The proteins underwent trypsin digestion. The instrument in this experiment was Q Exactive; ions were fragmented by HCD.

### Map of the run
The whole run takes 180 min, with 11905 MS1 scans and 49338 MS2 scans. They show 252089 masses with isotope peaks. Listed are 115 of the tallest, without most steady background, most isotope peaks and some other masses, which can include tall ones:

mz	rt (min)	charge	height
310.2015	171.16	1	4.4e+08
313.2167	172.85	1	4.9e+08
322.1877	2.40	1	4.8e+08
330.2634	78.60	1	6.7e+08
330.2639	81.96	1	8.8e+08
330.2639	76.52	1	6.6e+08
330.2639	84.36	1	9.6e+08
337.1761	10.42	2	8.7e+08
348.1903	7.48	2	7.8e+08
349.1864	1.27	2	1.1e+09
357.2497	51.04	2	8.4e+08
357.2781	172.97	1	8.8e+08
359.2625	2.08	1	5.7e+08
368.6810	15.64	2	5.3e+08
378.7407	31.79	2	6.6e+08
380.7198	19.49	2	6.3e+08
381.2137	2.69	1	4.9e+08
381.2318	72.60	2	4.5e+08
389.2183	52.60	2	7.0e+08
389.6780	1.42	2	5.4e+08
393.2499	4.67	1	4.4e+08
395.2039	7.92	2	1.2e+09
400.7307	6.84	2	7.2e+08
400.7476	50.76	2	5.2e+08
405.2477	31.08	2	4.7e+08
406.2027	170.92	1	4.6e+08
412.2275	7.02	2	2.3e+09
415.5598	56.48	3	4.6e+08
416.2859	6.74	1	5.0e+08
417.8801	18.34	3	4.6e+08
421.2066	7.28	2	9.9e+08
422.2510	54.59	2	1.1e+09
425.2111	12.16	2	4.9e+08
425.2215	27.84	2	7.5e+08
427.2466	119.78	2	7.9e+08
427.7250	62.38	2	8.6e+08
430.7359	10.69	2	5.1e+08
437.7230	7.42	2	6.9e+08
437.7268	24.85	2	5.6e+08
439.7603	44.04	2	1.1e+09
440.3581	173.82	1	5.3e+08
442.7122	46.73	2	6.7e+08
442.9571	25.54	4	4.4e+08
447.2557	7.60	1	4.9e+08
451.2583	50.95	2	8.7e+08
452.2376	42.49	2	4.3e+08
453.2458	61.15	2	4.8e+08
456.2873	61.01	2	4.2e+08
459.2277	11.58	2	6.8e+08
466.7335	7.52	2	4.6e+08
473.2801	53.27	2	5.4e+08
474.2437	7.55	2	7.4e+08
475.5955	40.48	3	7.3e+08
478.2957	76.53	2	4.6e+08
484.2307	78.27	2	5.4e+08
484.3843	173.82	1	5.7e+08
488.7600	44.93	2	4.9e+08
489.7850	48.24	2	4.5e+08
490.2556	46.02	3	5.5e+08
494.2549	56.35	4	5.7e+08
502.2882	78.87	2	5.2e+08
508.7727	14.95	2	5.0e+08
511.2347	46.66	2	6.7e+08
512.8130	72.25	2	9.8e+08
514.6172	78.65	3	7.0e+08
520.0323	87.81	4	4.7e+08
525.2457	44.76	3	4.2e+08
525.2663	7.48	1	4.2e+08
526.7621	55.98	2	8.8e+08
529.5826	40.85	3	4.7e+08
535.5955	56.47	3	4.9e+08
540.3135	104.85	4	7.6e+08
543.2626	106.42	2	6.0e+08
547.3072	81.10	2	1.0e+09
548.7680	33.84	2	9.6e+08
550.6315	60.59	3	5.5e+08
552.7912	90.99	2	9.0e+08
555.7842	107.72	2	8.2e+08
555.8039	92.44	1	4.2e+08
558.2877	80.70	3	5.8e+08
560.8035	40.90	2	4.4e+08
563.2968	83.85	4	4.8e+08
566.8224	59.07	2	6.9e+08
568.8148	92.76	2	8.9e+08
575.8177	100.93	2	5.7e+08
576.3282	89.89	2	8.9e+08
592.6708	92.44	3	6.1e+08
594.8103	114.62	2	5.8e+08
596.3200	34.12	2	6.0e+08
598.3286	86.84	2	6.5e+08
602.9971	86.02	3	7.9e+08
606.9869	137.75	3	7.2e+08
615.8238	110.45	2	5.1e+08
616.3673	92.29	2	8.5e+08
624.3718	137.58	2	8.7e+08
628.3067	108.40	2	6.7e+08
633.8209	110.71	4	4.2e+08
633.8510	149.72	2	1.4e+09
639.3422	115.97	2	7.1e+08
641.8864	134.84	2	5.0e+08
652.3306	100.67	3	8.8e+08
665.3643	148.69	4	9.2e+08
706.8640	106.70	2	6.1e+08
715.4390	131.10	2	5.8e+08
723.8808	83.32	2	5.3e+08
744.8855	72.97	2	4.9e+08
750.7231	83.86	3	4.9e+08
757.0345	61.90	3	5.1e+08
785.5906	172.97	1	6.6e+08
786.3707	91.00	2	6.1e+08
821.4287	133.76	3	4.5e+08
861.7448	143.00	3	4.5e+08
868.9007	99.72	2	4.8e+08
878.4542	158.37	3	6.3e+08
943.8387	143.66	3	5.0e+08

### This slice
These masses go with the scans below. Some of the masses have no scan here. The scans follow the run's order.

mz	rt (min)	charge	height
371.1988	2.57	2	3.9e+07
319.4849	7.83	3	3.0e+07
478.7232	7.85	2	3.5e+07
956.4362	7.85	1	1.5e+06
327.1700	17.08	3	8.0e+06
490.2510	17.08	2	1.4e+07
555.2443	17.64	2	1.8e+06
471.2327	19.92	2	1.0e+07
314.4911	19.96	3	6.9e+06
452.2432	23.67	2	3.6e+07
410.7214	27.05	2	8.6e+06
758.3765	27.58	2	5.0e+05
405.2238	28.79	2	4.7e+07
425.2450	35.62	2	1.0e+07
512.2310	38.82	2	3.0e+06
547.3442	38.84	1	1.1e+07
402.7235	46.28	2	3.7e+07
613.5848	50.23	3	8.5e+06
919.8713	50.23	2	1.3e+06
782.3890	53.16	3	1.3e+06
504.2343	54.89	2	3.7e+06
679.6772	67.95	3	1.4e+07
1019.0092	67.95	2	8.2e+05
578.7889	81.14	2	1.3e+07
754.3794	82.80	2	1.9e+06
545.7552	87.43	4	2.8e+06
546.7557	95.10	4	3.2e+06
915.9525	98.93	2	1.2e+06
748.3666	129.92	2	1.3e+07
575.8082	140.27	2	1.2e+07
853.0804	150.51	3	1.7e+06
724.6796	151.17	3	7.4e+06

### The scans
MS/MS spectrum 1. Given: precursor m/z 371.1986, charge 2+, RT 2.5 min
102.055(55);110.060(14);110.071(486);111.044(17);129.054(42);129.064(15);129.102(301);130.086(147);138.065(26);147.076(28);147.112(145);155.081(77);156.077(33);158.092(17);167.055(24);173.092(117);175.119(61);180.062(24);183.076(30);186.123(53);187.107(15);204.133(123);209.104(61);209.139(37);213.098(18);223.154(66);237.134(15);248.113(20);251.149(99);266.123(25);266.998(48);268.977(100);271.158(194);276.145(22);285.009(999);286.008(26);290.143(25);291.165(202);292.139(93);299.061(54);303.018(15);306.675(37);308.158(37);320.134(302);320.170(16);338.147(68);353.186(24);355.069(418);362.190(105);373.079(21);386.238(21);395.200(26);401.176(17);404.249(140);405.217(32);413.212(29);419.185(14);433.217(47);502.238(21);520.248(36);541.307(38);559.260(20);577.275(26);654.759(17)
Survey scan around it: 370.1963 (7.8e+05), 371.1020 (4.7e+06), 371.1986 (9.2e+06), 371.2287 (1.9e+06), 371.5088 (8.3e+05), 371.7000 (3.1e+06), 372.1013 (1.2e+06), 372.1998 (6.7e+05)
Interpreted peaks: 147.112 [y1], 204.133 [y2], 291.165 [y3], 404.249 [y4], 541.307 [y5], 271.158 [y5^2], 306.675 [y6^2], 338.147 [b3], 129.102 [y1-18], 130.086 [y1-17], 186.123 [y2-18], 187.107 [y2-17], 386.238 [y4-18], 183.076 [b2-18], 320.134 [b3-18], 433.217 [b4-18], 520.248 [b5-18], 577.275 [b6-18], 102.055 [a1], 173.092 [a2], 362.190 [precursor-18^2], 209.104 [internal AH], 223.154 [internal HL-28], 251.149 [internal HL], 395.200 [internal HLSG], 110.071 [imm H]
Peptide call: EAHLSGK
ID confidence: 0.99

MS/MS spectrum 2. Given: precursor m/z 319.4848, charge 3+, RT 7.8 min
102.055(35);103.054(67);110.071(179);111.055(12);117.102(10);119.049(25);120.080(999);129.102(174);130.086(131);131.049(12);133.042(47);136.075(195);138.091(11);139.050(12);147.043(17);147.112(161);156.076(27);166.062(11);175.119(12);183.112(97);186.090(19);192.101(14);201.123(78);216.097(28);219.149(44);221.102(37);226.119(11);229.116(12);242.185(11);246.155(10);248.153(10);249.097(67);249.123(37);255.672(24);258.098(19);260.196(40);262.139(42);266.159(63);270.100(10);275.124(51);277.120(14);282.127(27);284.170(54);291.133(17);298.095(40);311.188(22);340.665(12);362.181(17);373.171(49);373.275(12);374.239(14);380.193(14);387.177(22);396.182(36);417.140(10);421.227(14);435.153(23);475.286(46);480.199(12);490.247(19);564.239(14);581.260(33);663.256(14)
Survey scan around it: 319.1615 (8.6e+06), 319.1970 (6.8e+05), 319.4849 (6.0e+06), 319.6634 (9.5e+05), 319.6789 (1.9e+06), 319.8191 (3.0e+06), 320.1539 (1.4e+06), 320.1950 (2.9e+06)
Interpreted peaks: 147.112 [y1], 284.170 [y2], 421.227 [y3], 581.260 [y4], 291.133 [y4^2], 340.665 [y5^2], 277.120 [b2], 129.102 [y1-18], 130.086 [y1-17], 266.159 [y2-18], 564.239 [y4-17], 396.182 [y6-18^2], 249.123 [a2], 201.123 [internal EV-28], 229.116 [internal EV], 270.100 [internal C[Carbamidomethyl]H-28], 275.124 [internal HH], 298.095 [internal C[Carbamidomethyl]H], 435.153 [internal C[Carbamidomethyl]HH], 102.055 [imm E], 110.071 [imm H], 120.080 [imm F], 133.042 [imm C(cam)]
Peptide call: FEVC[Carbamidomethyl]HHK
ID confidence: 0.95

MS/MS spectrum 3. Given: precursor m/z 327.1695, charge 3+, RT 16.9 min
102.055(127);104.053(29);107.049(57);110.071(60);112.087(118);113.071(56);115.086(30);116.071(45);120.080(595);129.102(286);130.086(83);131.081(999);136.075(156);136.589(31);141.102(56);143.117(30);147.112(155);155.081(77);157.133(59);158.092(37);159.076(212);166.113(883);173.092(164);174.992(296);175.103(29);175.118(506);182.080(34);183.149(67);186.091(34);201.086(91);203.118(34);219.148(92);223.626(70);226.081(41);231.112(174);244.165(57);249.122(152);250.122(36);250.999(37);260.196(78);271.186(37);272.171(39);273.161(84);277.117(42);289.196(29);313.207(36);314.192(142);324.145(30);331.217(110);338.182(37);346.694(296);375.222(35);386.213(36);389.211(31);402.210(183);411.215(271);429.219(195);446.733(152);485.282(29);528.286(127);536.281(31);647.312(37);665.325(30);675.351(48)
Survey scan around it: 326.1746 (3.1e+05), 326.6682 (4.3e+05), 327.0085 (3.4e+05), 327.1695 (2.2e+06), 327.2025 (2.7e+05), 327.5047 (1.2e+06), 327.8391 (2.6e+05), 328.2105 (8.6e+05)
Interpreted peaks: 175.118 [y1], 331.217 [y2], 166.113 [y2^2], 223.626 [y3^2], 273.161 [y4^2], 346.694 [y5^2], 411.215 [y6^2], 446.733 [y7^2], 159.076 [b2], 158.092 [y1-17], 313.207 [y2-18], 314.192 [y2-17], 429.219 [y3-17], 528.286 [y4-17], 675.351 [y5-17], 338.182 [y5-17^2], 402.210 [y6-18^2], 131.081 [a2], 173.092 [internal AE-28], 201.086 [internal AE], 249.122 [internal EF-28], 277.117 [internal EF], 102.055 [imm E], 112.087 [imm R-17], 120.080 [imm F]
Peptide call: SAEFVDRR
ID confidence: 0.99

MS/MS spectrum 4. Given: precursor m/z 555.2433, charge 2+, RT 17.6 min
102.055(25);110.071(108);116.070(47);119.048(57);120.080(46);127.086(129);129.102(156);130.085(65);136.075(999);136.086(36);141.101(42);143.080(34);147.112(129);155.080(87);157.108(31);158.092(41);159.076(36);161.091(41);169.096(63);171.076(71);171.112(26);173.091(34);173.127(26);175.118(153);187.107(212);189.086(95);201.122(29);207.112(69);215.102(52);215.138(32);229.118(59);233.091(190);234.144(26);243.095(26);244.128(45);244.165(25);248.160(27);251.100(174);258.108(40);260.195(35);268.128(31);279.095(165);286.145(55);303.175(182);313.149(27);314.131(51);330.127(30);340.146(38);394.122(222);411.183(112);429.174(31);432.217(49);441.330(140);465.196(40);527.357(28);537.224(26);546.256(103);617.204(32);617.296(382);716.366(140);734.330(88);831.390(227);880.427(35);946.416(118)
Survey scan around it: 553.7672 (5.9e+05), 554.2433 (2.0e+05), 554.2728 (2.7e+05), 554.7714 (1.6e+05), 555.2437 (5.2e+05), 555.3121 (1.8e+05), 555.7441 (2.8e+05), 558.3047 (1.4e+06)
Interpreted peaks: 175.118 [y1], 303.175 [y2], 432.217 [y3], 546.256 [y4], 617.296 [y5], 716.366 [y6], 831.390 [y7], 946.416 [y8], 279.095 [b2], 394.122 [b3], 157.108 [y1-18], 158.092 [y1-17], 465.196 [y8-17^2], 251.100 [a2], 171.112 [internal VA], 187.107 [internal DV-28], 215.102 [internal DV], 258.108 [internal EQ], 330.127 [internal DDV], 102.055 [imm E], 136.075 [imm Y]
Peptide call: YDDVANEQR
ID confidence: 0.99

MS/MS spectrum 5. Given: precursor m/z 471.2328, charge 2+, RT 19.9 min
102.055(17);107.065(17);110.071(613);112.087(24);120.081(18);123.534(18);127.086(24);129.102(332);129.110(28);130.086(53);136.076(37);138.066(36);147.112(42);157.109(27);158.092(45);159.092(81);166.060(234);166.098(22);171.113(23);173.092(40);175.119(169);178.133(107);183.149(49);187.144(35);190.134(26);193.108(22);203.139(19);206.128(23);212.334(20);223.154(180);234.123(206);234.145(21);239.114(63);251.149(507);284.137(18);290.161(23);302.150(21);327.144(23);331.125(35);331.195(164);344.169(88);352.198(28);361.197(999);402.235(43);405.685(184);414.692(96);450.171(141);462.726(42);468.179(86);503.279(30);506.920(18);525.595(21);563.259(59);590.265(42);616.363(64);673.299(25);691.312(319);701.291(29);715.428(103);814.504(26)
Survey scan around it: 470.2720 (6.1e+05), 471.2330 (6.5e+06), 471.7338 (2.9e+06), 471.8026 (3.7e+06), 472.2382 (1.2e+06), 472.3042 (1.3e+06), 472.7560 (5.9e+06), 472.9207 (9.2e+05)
Interpreted peaks: 175.119 [y1], 361.197 [y2], 590.265 [y4], 691.312 [y5], 414.692 [y6^2], 251.149 [b2], 352.198 [b3], 157.109 [y1-18], 158.092 [y1-17], 344.169 [y2-17], 673.299 [y5-18], 405.685 [y6-18^2], 563.259 [b5-18], 223.154 [a2], 239.114 [internal HT], 331.125 [internal TND], 468.179 [internal HTND], 110.071 [imm H], 112.087 [imm R-17], 159.092 [imm W]
Peptide call: LHTNDWR
ID confidence: 0.95

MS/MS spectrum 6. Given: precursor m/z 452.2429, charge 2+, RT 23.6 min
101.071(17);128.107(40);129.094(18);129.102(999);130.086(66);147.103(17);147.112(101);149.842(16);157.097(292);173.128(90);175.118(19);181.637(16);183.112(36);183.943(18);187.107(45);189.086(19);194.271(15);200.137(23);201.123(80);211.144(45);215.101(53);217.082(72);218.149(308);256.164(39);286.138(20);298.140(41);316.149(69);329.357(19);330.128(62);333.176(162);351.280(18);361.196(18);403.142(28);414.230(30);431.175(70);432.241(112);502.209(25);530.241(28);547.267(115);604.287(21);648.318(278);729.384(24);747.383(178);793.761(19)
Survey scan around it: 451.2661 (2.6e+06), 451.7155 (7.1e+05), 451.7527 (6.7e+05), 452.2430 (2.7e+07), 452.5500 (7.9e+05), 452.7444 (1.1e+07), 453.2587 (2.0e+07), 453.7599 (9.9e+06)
Interpreted peaks: 147.112 [y1], 218.149 [y2], 333.176 [y3], 432.241 [y4], 547.267 [y5], 648.318 [y6], 747.383 [y7], 157.097 [b2], 256.164 [b3], 130.086 [y1-17], 200.137 [y2-18], 201.123 [y2-17], 316.149 [y3-17], 414.230 [y4-18], 530.241 [y5-17], 729.384 [y7-18], 129.102 [a2], 187.107 [internal DV-28], 189.086 [internal TD-28], 215.101 [internal DV], 217.082 [internal TD], 286.138 [internal VDA], 330.128 [internal DVD], 431.175 [internal TDVD]
Peptide call: GVVTDVDAK
ID confidence: 0.99

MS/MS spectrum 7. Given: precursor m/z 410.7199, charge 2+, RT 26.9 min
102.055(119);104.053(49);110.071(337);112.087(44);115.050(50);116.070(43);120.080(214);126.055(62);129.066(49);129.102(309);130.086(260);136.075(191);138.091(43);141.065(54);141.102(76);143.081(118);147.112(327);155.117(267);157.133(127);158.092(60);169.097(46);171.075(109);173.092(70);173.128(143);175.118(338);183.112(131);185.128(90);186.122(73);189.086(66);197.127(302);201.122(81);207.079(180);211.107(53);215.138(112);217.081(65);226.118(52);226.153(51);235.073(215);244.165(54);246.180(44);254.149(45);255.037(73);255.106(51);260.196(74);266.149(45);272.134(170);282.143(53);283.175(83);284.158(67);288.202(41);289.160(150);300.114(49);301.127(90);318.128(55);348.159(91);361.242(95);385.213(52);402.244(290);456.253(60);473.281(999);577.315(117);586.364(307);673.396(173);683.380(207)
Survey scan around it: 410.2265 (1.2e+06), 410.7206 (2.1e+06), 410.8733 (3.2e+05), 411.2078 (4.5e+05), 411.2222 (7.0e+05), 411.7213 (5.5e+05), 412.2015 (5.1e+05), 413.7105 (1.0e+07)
Interpreted peaks: 175.118 [y1], 289.160 [y2], 402.244 [y3], 473.281 [y4], 586.364 [y5], 673.396 [y6], 235.073 [b2], 348.159 [b3], 158.092 [y1-17], 272.134 [y2-17], 385.213 [y3-17], 456.253 [y4-17], 171.075 [b2-64], 284.158 [b3-64], 207.079 [a2], 104.053 [imm M], 112.087 [imm R-17]
Peptide call: M[Oxidation]SIALNR
ID confidence: 0.99

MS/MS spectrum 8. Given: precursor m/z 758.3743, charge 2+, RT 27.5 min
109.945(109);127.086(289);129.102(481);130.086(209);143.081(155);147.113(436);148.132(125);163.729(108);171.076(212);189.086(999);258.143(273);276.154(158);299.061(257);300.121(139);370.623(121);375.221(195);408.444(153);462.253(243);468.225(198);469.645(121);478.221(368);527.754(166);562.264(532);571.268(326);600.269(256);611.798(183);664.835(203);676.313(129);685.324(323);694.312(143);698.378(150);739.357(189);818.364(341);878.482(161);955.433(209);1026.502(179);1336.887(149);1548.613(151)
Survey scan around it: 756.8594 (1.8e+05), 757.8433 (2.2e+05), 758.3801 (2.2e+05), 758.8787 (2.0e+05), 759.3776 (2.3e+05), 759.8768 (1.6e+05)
Interpreted peaks: 147.113 [y1], 276.154 [y2], 375.221 [y3], 462.253 [y4], 698.378 [y6], 189.086 [b2], 818.364 [b7], 955.433 [b8], 478.221 [b8^2], 527.754 [b9^2], 571.268 [b10^2], 685.324 [b12^2], 129.102 [y1-18], 130.086 [y1-17], 171.076 [b2-18], 562.264 [b10-18^2], 611.798 [b11-18^2], 676.313 [b12-18^2], 258.143 [a3]
Peptide call: TSPNRFDHVSVEK
ID confidence: 0.90

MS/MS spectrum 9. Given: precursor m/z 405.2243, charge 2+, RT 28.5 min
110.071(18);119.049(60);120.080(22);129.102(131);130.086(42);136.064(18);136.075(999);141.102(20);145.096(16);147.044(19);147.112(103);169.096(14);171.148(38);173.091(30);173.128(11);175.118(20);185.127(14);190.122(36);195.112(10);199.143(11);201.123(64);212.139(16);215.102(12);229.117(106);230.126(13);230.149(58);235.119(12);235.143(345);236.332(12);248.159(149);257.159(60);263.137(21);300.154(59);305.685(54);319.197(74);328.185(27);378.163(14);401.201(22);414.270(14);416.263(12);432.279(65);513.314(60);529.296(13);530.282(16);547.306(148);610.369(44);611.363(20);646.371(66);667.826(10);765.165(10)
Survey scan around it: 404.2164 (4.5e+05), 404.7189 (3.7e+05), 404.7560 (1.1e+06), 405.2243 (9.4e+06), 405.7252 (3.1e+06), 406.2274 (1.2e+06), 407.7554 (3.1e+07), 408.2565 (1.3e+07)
Interpreted peaks: 147.112 [y1], 248.159 [y2], 319.197 [y3], 432.279 [y4], 547.306 [y5], 646.371 [y6], 263.137 [b2], 378.163 [b3], 129.102 [y1-18], 130.086 [y1-17], 230.149 [y2-18], 414.270 [y4-18], 529.296 [y5-18], 530.282 [y5-17], 235.143 [a2], 145.096 [internal AT-28], 173.091 [internal AT], 185.127 [internal LA], 201.123 [internal DL-28], 215.102 [internal VD], 229.117 [internal DL], 300.154 [internal DLA], 328.185 [internal VDL], 401.201 [internal DLAT], 136.075 [imm Y]
Peptide call: YVDLATK
ID confidence: 0.99

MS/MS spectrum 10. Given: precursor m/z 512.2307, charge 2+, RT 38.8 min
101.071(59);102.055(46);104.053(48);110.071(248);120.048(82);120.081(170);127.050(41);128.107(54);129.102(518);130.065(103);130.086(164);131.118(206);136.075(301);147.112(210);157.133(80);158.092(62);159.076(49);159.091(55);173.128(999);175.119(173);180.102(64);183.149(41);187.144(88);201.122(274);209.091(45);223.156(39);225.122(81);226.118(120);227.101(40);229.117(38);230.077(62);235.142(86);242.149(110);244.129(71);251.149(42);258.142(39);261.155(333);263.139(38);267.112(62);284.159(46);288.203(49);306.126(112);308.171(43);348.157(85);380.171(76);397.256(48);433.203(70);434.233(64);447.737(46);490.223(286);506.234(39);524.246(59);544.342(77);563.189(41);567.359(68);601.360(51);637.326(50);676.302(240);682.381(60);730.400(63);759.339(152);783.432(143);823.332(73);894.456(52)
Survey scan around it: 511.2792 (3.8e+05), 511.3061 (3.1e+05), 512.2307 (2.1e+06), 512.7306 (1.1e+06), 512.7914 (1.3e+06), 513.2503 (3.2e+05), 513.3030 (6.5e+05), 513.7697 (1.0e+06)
Interpreted peaks: 147.112 [y1], 261.155 [y2], 433.203 [y4], 490.223 [y5], 676.302 [y6], 823.332 [y7], 201.122 [b2], 348.157 [b3], 129.102 [y1-18], 130.086 [y1-17], 244.129 [y2-17], 759.339 [y7-64], 284.159 [b3-64], 173.128 [a2], 230.077 [internal GGD], 104.053 [imm M], 159.091 [imm W]
Peptide call: SLM[Oxidation]WGGDNK
ID confidence: 0.99

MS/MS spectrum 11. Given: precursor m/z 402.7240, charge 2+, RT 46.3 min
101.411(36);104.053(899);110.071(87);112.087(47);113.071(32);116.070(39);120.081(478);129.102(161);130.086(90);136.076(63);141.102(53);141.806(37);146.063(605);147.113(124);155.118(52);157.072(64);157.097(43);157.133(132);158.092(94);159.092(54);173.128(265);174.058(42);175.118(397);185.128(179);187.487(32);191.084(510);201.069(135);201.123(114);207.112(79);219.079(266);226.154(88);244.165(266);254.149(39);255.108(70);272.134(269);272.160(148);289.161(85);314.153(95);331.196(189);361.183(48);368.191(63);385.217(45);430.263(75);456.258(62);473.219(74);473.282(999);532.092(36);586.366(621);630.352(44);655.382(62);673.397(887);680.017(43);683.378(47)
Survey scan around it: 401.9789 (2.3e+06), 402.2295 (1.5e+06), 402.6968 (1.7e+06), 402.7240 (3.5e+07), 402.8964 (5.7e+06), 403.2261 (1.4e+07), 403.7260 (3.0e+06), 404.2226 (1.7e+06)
Against scan 7, the neutral mass is about 15.99 Da lighter. Shared peaks include that scan's y1, y2, y4, y5 and y6. Moved by the same mass: scan 7's b2 to 219.079.
Interpreted peaks: 175.118 [y1], 289.161 [y2], 473.282 [y4], 586.366 [y5], 673.397 [y6], 219.079 [b2], 158.092 [y1-17], 272.134 [y2-17], 385.217 [y3-17], 456.258 [y4-17], 655.382 [y6-18], 201.069 [b2-18], 314.153 [b3-18], 191.084 [a2], 157.133 [internal IA-28], 173.128 [internal SI-28], 185.128 [internal IA], 201.123 [internal SI], 254.149 [internal SIA-18], 272.160 [internal SIA], 104.053 [imm M], 112.087 [imm R-17]
Peptide call: MSIALNR
ID confidence: 0.98

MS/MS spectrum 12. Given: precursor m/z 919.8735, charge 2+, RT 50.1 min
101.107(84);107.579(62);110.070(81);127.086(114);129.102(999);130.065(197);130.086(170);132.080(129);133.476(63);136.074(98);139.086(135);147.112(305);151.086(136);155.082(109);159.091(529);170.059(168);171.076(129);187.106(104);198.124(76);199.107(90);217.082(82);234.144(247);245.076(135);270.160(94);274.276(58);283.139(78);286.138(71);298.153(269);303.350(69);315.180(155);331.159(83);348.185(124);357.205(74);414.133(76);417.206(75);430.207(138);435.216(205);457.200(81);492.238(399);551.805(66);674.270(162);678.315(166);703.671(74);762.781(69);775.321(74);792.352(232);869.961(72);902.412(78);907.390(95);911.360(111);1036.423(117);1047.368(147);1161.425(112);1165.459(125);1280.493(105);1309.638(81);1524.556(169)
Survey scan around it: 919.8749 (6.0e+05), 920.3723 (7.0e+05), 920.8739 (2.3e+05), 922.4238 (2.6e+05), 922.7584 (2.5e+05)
Interpreted peaks: 147.112 [y1], 234.144 [y2], 348.185 [y3], 435.216 [y4], 492.238 [y5], 678.315 [y6], 792.352 [y7], 907.390 [y8], 1036.423 [y9], 1165.459 [y10], 1280.493 [y11], 1524.556 [y13], 762.781 [y13^2], 315.180 [b2], 430.207 [b3], 674.270 [b5], 1047.368 [b8], 1161.425 [b9], 129.102 [y1-18], 130.086 [y1-17], 331.159 [y3-17], 417.206 [y4-18], 775.321 [y7-17], 298.153 [b2-17], 101.107 [a1], 911.360 [precursor-17^2], 217.082 [internal DE-28], 245.076 [internal DE], 159.091 [imm W]
Peptide call: KWDEDEEDNWGSNSK
ID confidence: 0.99

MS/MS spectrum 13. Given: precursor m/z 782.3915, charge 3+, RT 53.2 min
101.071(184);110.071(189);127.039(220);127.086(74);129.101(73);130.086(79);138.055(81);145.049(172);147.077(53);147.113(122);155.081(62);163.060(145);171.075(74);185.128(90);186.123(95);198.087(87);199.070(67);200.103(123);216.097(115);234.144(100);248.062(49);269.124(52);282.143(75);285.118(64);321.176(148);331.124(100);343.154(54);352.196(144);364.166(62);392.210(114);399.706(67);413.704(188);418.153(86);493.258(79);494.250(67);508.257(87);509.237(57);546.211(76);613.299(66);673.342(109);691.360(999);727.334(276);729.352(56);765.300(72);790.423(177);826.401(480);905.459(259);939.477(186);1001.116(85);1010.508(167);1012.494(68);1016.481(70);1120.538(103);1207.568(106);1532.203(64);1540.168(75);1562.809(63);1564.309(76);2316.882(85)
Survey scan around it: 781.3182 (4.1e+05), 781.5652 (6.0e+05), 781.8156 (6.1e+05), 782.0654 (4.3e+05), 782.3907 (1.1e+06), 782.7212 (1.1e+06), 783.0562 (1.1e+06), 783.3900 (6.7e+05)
Interpreted peaks: 147.113 [y1], 234.144 [y2], 321.176 [y3], 392.210 [y4], 493.258 [y5], 691.360 [y7], 790.423 [y8], 905.459 [y9], 1120.538 [y11], 1207.568 [y12], 352.196 [b3], 613.299 [b6], 727.334 [b7], 364.166 [b7^2], 826.401 [b8], 413.704 [b8^2], 939.477 [b9], 1010.508 [b10], 129.101 [y1-18], 130.086 [y1-17], 673.342 [y7-18], 1016.481 [y10-17], 508.257 [b5-18], 185.128 [internal LA], 198.087 [internal QS-18], 200.103 [internal AQ], 216.097 [internal QS], 331.124 [internal SQD], 418.153 [internal SSQD], 101.071 [imm Q], 110.071 [imm H]
Peptide call: TLHSSSNVLAQSSQDVPTTASSK
ID confidence: 0.99

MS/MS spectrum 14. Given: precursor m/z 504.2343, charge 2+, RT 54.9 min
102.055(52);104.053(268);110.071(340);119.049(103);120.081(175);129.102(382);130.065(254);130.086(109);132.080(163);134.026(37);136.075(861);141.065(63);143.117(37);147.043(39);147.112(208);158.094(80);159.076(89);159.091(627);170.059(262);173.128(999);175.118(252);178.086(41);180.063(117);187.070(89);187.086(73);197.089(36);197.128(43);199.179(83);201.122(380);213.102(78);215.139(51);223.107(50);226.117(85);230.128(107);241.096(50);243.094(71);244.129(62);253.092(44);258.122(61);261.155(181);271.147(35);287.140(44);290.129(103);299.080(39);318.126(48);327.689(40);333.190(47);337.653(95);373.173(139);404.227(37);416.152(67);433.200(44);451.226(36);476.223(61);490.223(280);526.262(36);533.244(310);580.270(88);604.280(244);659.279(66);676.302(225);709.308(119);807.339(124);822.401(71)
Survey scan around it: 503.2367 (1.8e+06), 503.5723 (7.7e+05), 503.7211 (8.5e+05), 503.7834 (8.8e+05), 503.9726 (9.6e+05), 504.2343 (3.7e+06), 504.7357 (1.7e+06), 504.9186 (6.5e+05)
Against scan 10, the neutral mass is about 15.99 Da lighter. The peaks in common include that scan's b2, y1, y2, y4, y5 and y6. Moved by the same mass: that scan's y7 to 807.339.
Interpreted peaks: 147.112 [y1], 261.155 [y2], 433.200 [y4], 490.223 [y5], 676.302 [y6], 807.339 [y7], 201.122 [b2], 129.102 [y1-18], 130.086 [y1-17], 244.129 [y2-17], 659.279 [y6-17], 173.128 [a2], 416.152 [internal WGGD], 104.053 [imm M], 159.091 [imm W]
Peptide call: SLMWGGDNK
ID confidence: 0.99

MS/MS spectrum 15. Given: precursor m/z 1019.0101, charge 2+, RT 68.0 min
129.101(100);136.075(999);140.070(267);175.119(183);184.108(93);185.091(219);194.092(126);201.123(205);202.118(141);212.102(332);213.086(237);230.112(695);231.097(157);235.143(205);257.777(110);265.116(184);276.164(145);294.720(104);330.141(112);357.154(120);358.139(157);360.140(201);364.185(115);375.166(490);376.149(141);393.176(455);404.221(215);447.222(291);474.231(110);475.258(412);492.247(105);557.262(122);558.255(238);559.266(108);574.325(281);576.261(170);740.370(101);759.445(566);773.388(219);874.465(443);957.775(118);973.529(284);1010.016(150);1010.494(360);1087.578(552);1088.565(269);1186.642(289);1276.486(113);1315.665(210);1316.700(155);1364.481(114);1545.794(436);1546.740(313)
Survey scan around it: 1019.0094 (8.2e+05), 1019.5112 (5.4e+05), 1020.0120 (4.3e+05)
Interpreted peaks: 175.119 [y1], 276.164 [y2], 404.221 [y3], 475.258 [y4], 574.325 [y5], 759.445 [y6], 874.465 [y7], 973.529 [y8], 1087.578 [y9], 1186.642 [y10], 1315.665 [y11], 1545.794 [y13], 773.388 [y13^2], 230.112 [b2], 393.176 [b3], 492.247 [b4], 212.102 [b2-18], 213.086 [b2-17], 375.166 [b3-18], 376.149 [b3-17], 474.231 [b4-18], 576.261 [b5-17], 202.118 [a2], 1010.016 [precursor-18^2], 1010.494 [precursor-17^2], 201.123 [internal VT], 231.097 [internal TE], 265.116 [internal TY], 360.140 [internal TEE], 364.185 [internal TYV], 136.075 [imm Y]
Peptide call: QTYVTEEVNVDK[Carbamidomethyl]VAQTR
ID confidence: 0.90

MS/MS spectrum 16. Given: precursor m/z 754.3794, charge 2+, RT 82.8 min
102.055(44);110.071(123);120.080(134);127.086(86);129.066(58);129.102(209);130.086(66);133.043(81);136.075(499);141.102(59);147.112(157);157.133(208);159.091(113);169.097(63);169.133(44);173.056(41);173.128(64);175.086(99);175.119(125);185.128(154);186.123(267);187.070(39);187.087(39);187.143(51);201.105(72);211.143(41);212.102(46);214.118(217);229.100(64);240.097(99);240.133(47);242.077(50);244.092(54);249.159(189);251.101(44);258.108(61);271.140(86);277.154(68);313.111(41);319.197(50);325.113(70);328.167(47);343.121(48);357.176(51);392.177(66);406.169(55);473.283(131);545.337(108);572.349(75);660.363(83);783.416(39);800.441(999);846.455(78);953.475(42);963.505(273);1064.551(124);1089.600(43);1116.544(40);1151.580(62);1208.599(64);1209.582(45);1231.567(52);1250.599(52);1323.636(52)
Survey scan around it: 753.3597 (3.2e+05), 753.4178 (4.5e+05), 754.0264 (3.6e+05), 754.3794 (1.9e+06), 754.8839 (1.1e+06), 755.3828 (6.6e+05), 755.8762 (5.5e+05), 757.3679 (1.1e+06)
Interpreted peaks: 175.119 [y1], 473.283 [y4], 572.349 [y5], 800.441 [y7], 963.505 [y8], 1064.551 [y9], 1151.580 [y10], 1208.599 [y11], 1323.636 [y12], 185.128 [b2], 357.176 [b4], 783.416 [y7-17], 157.133 [a2], 173.056 [internal DG], 187.070 [internal AD], 201.105 [internal PM-28], 229.100 [internal PM], 244.092 [internal ADG], 328.167 [internal PMV], 136.075 [imm Y]
Peptide call: LADGSTYPMVGQLR
ID confidence: 0.99

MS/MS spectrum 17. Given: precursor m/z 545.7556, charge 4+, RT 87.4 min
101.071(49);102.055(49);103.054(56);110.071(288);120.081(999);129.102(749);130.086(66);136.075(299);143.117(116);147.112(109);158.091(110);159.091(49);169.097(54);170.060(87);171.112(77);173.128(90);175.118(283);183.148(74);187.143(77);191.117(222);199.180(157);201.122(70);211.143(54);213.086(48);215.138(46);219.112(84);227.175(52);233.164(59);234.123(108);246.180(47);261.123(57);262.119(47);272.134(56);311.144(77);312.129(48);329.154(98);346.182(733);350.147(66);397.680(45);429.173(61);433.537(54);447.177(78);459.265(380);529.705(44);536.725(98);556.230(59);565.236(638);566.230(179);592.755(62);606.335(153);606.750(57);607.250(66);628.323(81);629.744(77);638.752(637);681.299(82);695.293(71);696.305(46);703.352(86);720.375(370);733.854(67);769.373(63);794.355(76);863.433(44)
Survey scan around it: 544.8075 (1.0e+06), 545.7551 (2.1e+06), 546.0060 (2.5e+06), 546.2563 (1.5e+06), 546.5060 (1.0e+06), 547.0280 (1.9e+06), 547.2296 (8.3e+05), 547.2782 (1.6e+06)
Interpreted peaks: 175.118 [y1], 346.182 [y3], 459.265 [y4], 606.335 [y5], 720.375 [y6], 219.112 [b2], 329.154 [b6^2], 794.355 [b7], 397.680 [b7^2], 536.725 [b9^2], 565.236 [b10^2], 638.752 [b11^2], 695.293 [b12^2], 158.091 [y1-17], 272.134 [y2-17], 703.352 [y6-17], 556.230 [b10-18^2], 629.744 [b11-18^2], 191.117 [a2], 143.117 [internal LG-28], 171.112 [internal LG], 234.123 [internal NF-28], 261.123 [internal M[Oxidation]I], 262.119 [internal NF], 102.055 [imm E], 110.071 [imm H], 120.081 [imm F], 136.075 [imm Y]
Peptide call: AFEHTAHYDGM[Oxidation]IANFLGNR
ID confidence: 0.99

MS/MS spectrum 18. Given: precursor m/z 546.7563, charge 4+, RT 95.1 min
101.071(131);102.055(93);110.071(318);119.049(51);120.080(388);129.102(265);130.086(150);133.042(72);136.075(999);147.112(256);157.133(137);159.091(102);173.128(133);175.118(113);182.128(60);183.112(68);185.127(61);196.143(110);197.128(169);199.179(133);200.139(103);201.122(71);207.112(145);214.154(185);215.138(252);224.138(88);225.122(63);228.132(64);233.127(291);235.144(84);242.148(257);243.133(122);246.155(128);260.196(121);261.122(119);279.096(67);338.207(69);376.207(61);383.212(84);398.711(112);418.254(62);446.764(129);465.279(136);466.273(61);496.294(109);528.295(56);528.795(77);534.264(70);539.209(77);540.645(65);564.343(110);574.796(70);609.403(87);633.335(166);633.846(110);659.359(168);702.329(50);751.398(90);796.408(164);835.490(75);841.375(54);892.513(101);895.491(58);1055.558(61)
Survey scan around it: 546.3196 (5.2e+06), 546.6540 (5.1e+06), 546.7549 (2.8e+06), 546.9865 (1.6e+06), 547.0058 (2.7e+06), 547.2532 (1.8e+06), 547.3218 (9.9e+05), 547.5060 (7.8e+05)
Interpreted peaks: 175.118 [y1], 246.155 [y2], 383.212 [y3], 496.294 [y4], 659.359 [y5], 796.408 [y6], 398.711 [y6^2], 895.491 [y7], 702.329 [y11^2], 841.375 [y13^2], 243.133 [b2], 225.122 [b2-18], 215.138 [a2], 539.209 [internal PYYD], 102.055 [imm E], 110.071 [imm H], 120.080 [imm F], 133.042 [imm C(cam)], 136.075 [imm Y]
Peptide call: IEPYYDC[Carbamidomethyl]SNFVHYIHAR
ID confidence: 0.99

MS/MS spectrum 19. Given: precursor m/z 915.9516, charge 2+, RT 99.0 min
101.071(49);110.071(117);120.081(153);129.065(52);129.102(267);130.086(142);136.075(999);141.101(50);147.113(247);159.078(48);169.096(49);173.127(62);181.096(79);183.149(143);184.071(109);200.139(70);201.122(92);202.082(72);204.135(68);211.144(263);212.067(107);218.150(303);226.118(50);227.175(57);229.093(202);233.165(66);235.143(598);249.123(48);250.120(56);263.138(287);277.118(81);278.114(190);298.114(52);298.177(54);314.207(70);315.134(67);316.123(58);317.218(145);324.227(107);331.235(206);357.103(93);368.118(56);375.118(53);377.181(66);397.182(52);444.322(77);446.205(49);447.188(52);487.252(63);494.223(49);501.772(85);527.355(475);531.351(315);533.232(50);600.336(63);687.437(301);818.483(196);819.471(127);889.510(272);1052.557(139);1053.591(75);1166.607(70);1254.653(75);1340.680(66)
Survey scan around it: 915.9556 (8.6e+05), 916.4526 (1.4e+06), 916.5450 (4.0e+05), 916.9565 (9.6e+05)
Interpreted peaks: 147.113 [y1], 218.150 [y2], 331.235 [y3], 444.322 [y4], 531.351 [y5], 687.437 [y7], 818.483 [y8], 889.510 [y9], 1166.607 [y11], 1340.680 [y13], 263.138 [b2], 377.181 [b3], 129.102 [y1-18], 130.086 [y1-17], 200.139 [y2-18], 201.122 [y2-17], 314.207 [y3-17], 235.143 [a2], 184.071 [internal NS-18], 202.082 [internal NS], 227.175 [internal LL], 229.093 [internal NN], 250.120 [internal YN-28], 278.114 [internal YN], 298.114 [internal NNS-18], 316.123 [internal NNS], 136.075 [imm Y]
Peptide call: VYNNSSNYAMGVSLLAK
ID confidence: 0.99

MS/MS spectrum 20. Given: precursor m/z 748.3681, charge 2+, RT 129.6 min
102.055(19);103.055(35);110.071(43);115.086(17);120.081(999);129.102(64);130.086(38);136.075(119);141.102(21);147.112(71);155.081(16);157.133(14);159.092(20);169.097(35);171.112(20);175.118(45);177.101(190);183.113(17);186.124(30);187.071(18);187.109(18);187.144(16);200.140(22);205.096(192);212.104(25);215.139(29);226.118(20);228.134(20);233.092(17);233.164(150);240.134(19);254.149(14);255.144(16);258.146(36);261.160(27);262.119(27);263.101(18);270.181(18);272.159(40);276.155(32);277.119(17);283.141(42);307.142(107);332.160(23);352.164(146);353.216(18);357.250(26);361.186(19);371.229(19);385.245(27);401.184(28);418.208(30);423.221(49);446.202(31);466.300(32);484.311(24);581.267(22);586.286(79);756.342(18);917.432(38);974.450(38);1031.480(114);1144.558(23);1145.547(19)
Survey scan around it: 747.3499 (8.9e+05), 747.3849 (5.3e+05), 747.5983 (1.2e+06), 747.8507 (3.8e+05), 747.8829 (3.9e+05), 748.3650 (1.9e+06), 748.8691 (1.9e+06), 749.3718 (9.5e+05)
Interpreted peaks: 147.112 [y1], 276.155 [y2], 423.221 [y3], 586.286 [y4], 917.432 [y7], 974.450 [y8], 1031.480 [y9], 1144.558 [y10], 205.096 [b2], 352.164 [b3], 129.102 [y1-18], 130.086 [y1-17], 258.146 [y2-18], 177.101 [a2], 141.102 [internal PA-28], 155.081 [internal GP], 169.097 [internal PA], 171.112 [internal IG], 212.104 [internal GGP], 226.118 [internal GPA], 228.134 [internal IGG], 233.164 [internal FI-28], 261.160 [internal FI], 277.119 [internal FE], 283.141 [internal GGPA], 332.160 [internal PAY], 102.055 [imm E], 120.081 [imm F], 136.075 [imm Y]
Peptide call: GFFIGGPAYYFEK
ID confidence: 0.99

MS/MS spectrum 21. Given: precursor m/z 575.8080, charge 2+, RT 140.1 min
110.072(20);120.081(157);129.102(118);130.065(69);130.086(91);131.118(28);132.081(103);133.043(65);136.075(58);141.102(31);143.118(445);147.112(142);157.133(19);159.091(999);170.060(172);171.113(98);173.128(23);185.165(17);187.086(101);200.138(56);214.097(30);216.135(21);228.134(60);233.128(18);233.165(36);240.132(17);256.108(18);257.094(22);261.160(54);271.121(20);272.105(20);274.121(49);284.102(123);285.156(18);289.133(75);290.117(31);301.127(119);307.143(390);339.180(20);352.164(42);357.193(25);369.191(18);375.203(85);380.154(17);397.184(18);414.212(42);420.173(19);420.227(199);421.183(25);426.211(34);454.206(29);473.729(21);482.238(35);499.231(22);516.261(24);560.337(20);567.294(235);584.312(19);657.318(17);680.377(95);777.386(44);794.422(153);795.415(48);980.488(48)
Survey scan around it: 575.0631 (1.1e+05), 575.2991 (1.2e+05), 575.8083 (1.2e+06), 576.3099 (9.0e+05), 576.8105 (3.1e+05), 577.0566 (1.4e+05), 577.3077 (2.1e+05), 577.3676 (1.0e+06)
Interpreted peaks: 147.112 [y1], 307.143 [y2], 420.227 [y3], 567.294 [y4], 680.377 [y5], 794.422 [y6], 171.113 [b2], 357.193 [b3], 584.312 [b5], 129.102 [y1-18], 130.086 [y1-17], 289.133 [y2-18], 290.117 [y2-17], 482.238 [y7-17^2], 339.180 [b3-18], 454.206 [b4-17], 143.118 [a2], 200.138 [internal NL-28], 228.134 [internal NL], 233.165 [internal LF-28], 261.160 [internal LF], 274.121 [internal LC[Carbamidomethyl]], 301.127 [internal WN], 375.203 [internal NLF], 414.212 [internal LWN], 120.081 [imm F], 133.043 [imm C(cam)], 159.091 [imm W]
Peptide call: GLWNLFLC[Carbamidomethyl]K
ID confidence: 0.99

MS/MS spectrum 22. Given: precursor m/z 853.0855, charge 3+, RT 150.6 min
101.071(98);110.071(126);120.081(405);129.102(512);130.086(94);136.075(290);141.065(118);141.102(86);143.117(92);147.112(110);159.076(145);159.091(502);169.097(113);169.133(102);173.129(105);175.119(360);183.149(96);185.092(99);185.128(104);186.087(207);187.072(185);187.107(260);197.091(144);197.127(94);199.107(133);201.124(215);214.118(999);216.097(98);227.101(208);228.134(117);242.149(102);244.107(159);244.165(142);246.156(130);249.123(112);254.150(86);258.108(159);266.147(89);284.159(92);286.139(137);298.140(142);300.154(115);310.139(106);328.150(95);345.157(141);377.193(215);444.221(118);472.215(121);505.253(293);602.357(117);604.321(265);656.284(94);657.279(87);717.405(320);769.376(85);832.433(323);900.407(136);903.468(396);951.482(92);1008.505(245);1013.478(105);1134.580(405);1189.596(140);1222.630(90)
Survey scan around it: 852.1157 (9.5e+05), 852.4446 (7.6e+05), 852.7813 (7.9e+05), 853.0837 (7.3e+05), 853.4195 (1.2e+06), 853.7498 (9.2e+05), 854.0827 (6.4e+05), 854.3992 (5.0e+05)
Interpreted peaks: 175.119 [y1], 246.156 [y2], 377.193 [y3], 505.253 [y4], 604.321 [y5], 717.405 [y6], 832.433 [y7], 903.468 [y8], 214.118 [b2], 345.157 [b3], 197.091 [b2-17], 300.154 [internal LAD], 310.139 [internal PET-18], 328.150 [internal PET], 656.284 [internal PETAEQ], 101.071 [imm Q]
Peptide call: VNMPETAEQLLADNQADLVQMAR
ID confidence: 0.90

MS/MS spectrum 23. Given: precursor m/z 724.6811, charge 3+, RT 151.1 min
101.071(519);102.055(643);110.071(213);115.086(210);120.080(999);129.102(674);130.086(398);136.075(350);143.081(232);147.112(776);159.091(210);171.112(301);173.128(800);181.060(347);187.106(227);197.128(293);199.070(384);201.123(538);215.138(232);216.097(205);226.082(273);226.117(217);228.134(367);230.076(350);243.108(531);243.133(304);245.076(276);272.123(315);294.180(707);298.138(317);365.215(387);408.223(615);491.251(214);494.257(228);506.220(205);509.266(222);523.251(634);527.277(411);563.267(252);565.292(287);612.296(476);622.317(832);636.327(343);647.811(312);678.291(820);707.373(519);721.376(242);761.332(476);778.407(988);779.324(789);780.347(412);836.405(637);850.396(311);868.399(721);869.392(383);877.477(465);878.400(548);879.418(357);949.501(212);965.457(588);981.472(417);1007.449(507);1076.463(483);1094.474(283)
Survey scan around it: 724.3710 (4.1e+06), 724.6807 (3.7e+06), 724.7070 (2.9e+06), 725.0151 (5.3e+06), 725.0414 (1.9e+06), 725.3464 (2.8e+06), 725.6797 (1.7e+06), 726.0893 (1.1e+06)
Interpreted peaks: none made
Peptide call: no reliable match

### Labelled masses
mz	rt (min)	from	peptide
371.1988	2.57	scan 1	EAHLSGK
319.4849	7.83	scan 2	FEVC[Carbamidomethyl]HHK
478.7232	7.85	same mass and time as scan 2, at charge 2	FEVC[Carbamidomethyl]HHK
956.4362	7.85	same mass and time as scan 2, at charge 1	FEVC[Carbamidomethyl]HHK
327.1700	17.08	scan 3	SAEFVDRR
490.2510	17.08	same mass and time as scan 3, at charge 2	SAEFVDRR
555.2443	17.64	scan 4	YDDVANEQR
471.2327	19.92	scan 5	LHTNDWR
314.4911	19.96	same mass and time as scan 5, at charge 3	LHTNDWR
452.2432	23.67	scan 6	GVVTDVDAK
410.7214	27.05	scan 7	M[Oxidation]SIALNR
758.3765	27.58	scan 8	TSPNRFDHVSVEK
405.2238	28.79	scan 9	YVDLATK
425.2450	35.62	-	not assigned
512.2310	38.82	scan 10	SLM[Oxidation]WGGDNK
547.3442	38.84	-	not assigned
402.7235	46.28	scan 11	MSIALNR
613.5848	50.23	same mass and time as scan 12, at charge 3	KWDEDEEDNWGSNSK
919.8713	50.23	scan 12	KWDEDEEDNWGSNSK
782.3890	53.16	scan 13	TLHSSSNVLAQSSQDVPTTASSK
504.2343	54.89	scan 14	SLMWGGDNK
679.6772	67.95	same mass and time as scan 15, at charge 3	QTYVTEEVNVDK[Carbamidomethyl]VAQTR
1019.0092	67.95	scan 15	QTYVTEEVNVDK[Carbamidomethyl]VAQTR
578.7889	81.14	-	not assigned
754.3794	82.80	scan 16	LADGSTYPMVGQLR
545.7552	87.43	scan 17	AFEHTAHYDGM[Oxidation]IANFLGNR
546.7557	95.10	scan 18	IEPYYDC[Carbamidomethyl]SNFVHYIHAR
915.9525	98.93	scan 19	VYNNSSNYAMGVSLLAK
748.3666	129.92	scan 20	GFFIGGPAYYFEK
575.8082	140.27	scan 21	GLWNLFLC[Carbamidomethyl]K
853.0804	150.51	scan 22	VNMPETAEQLLADNQADLVQMAR
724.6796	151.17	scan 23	not assigned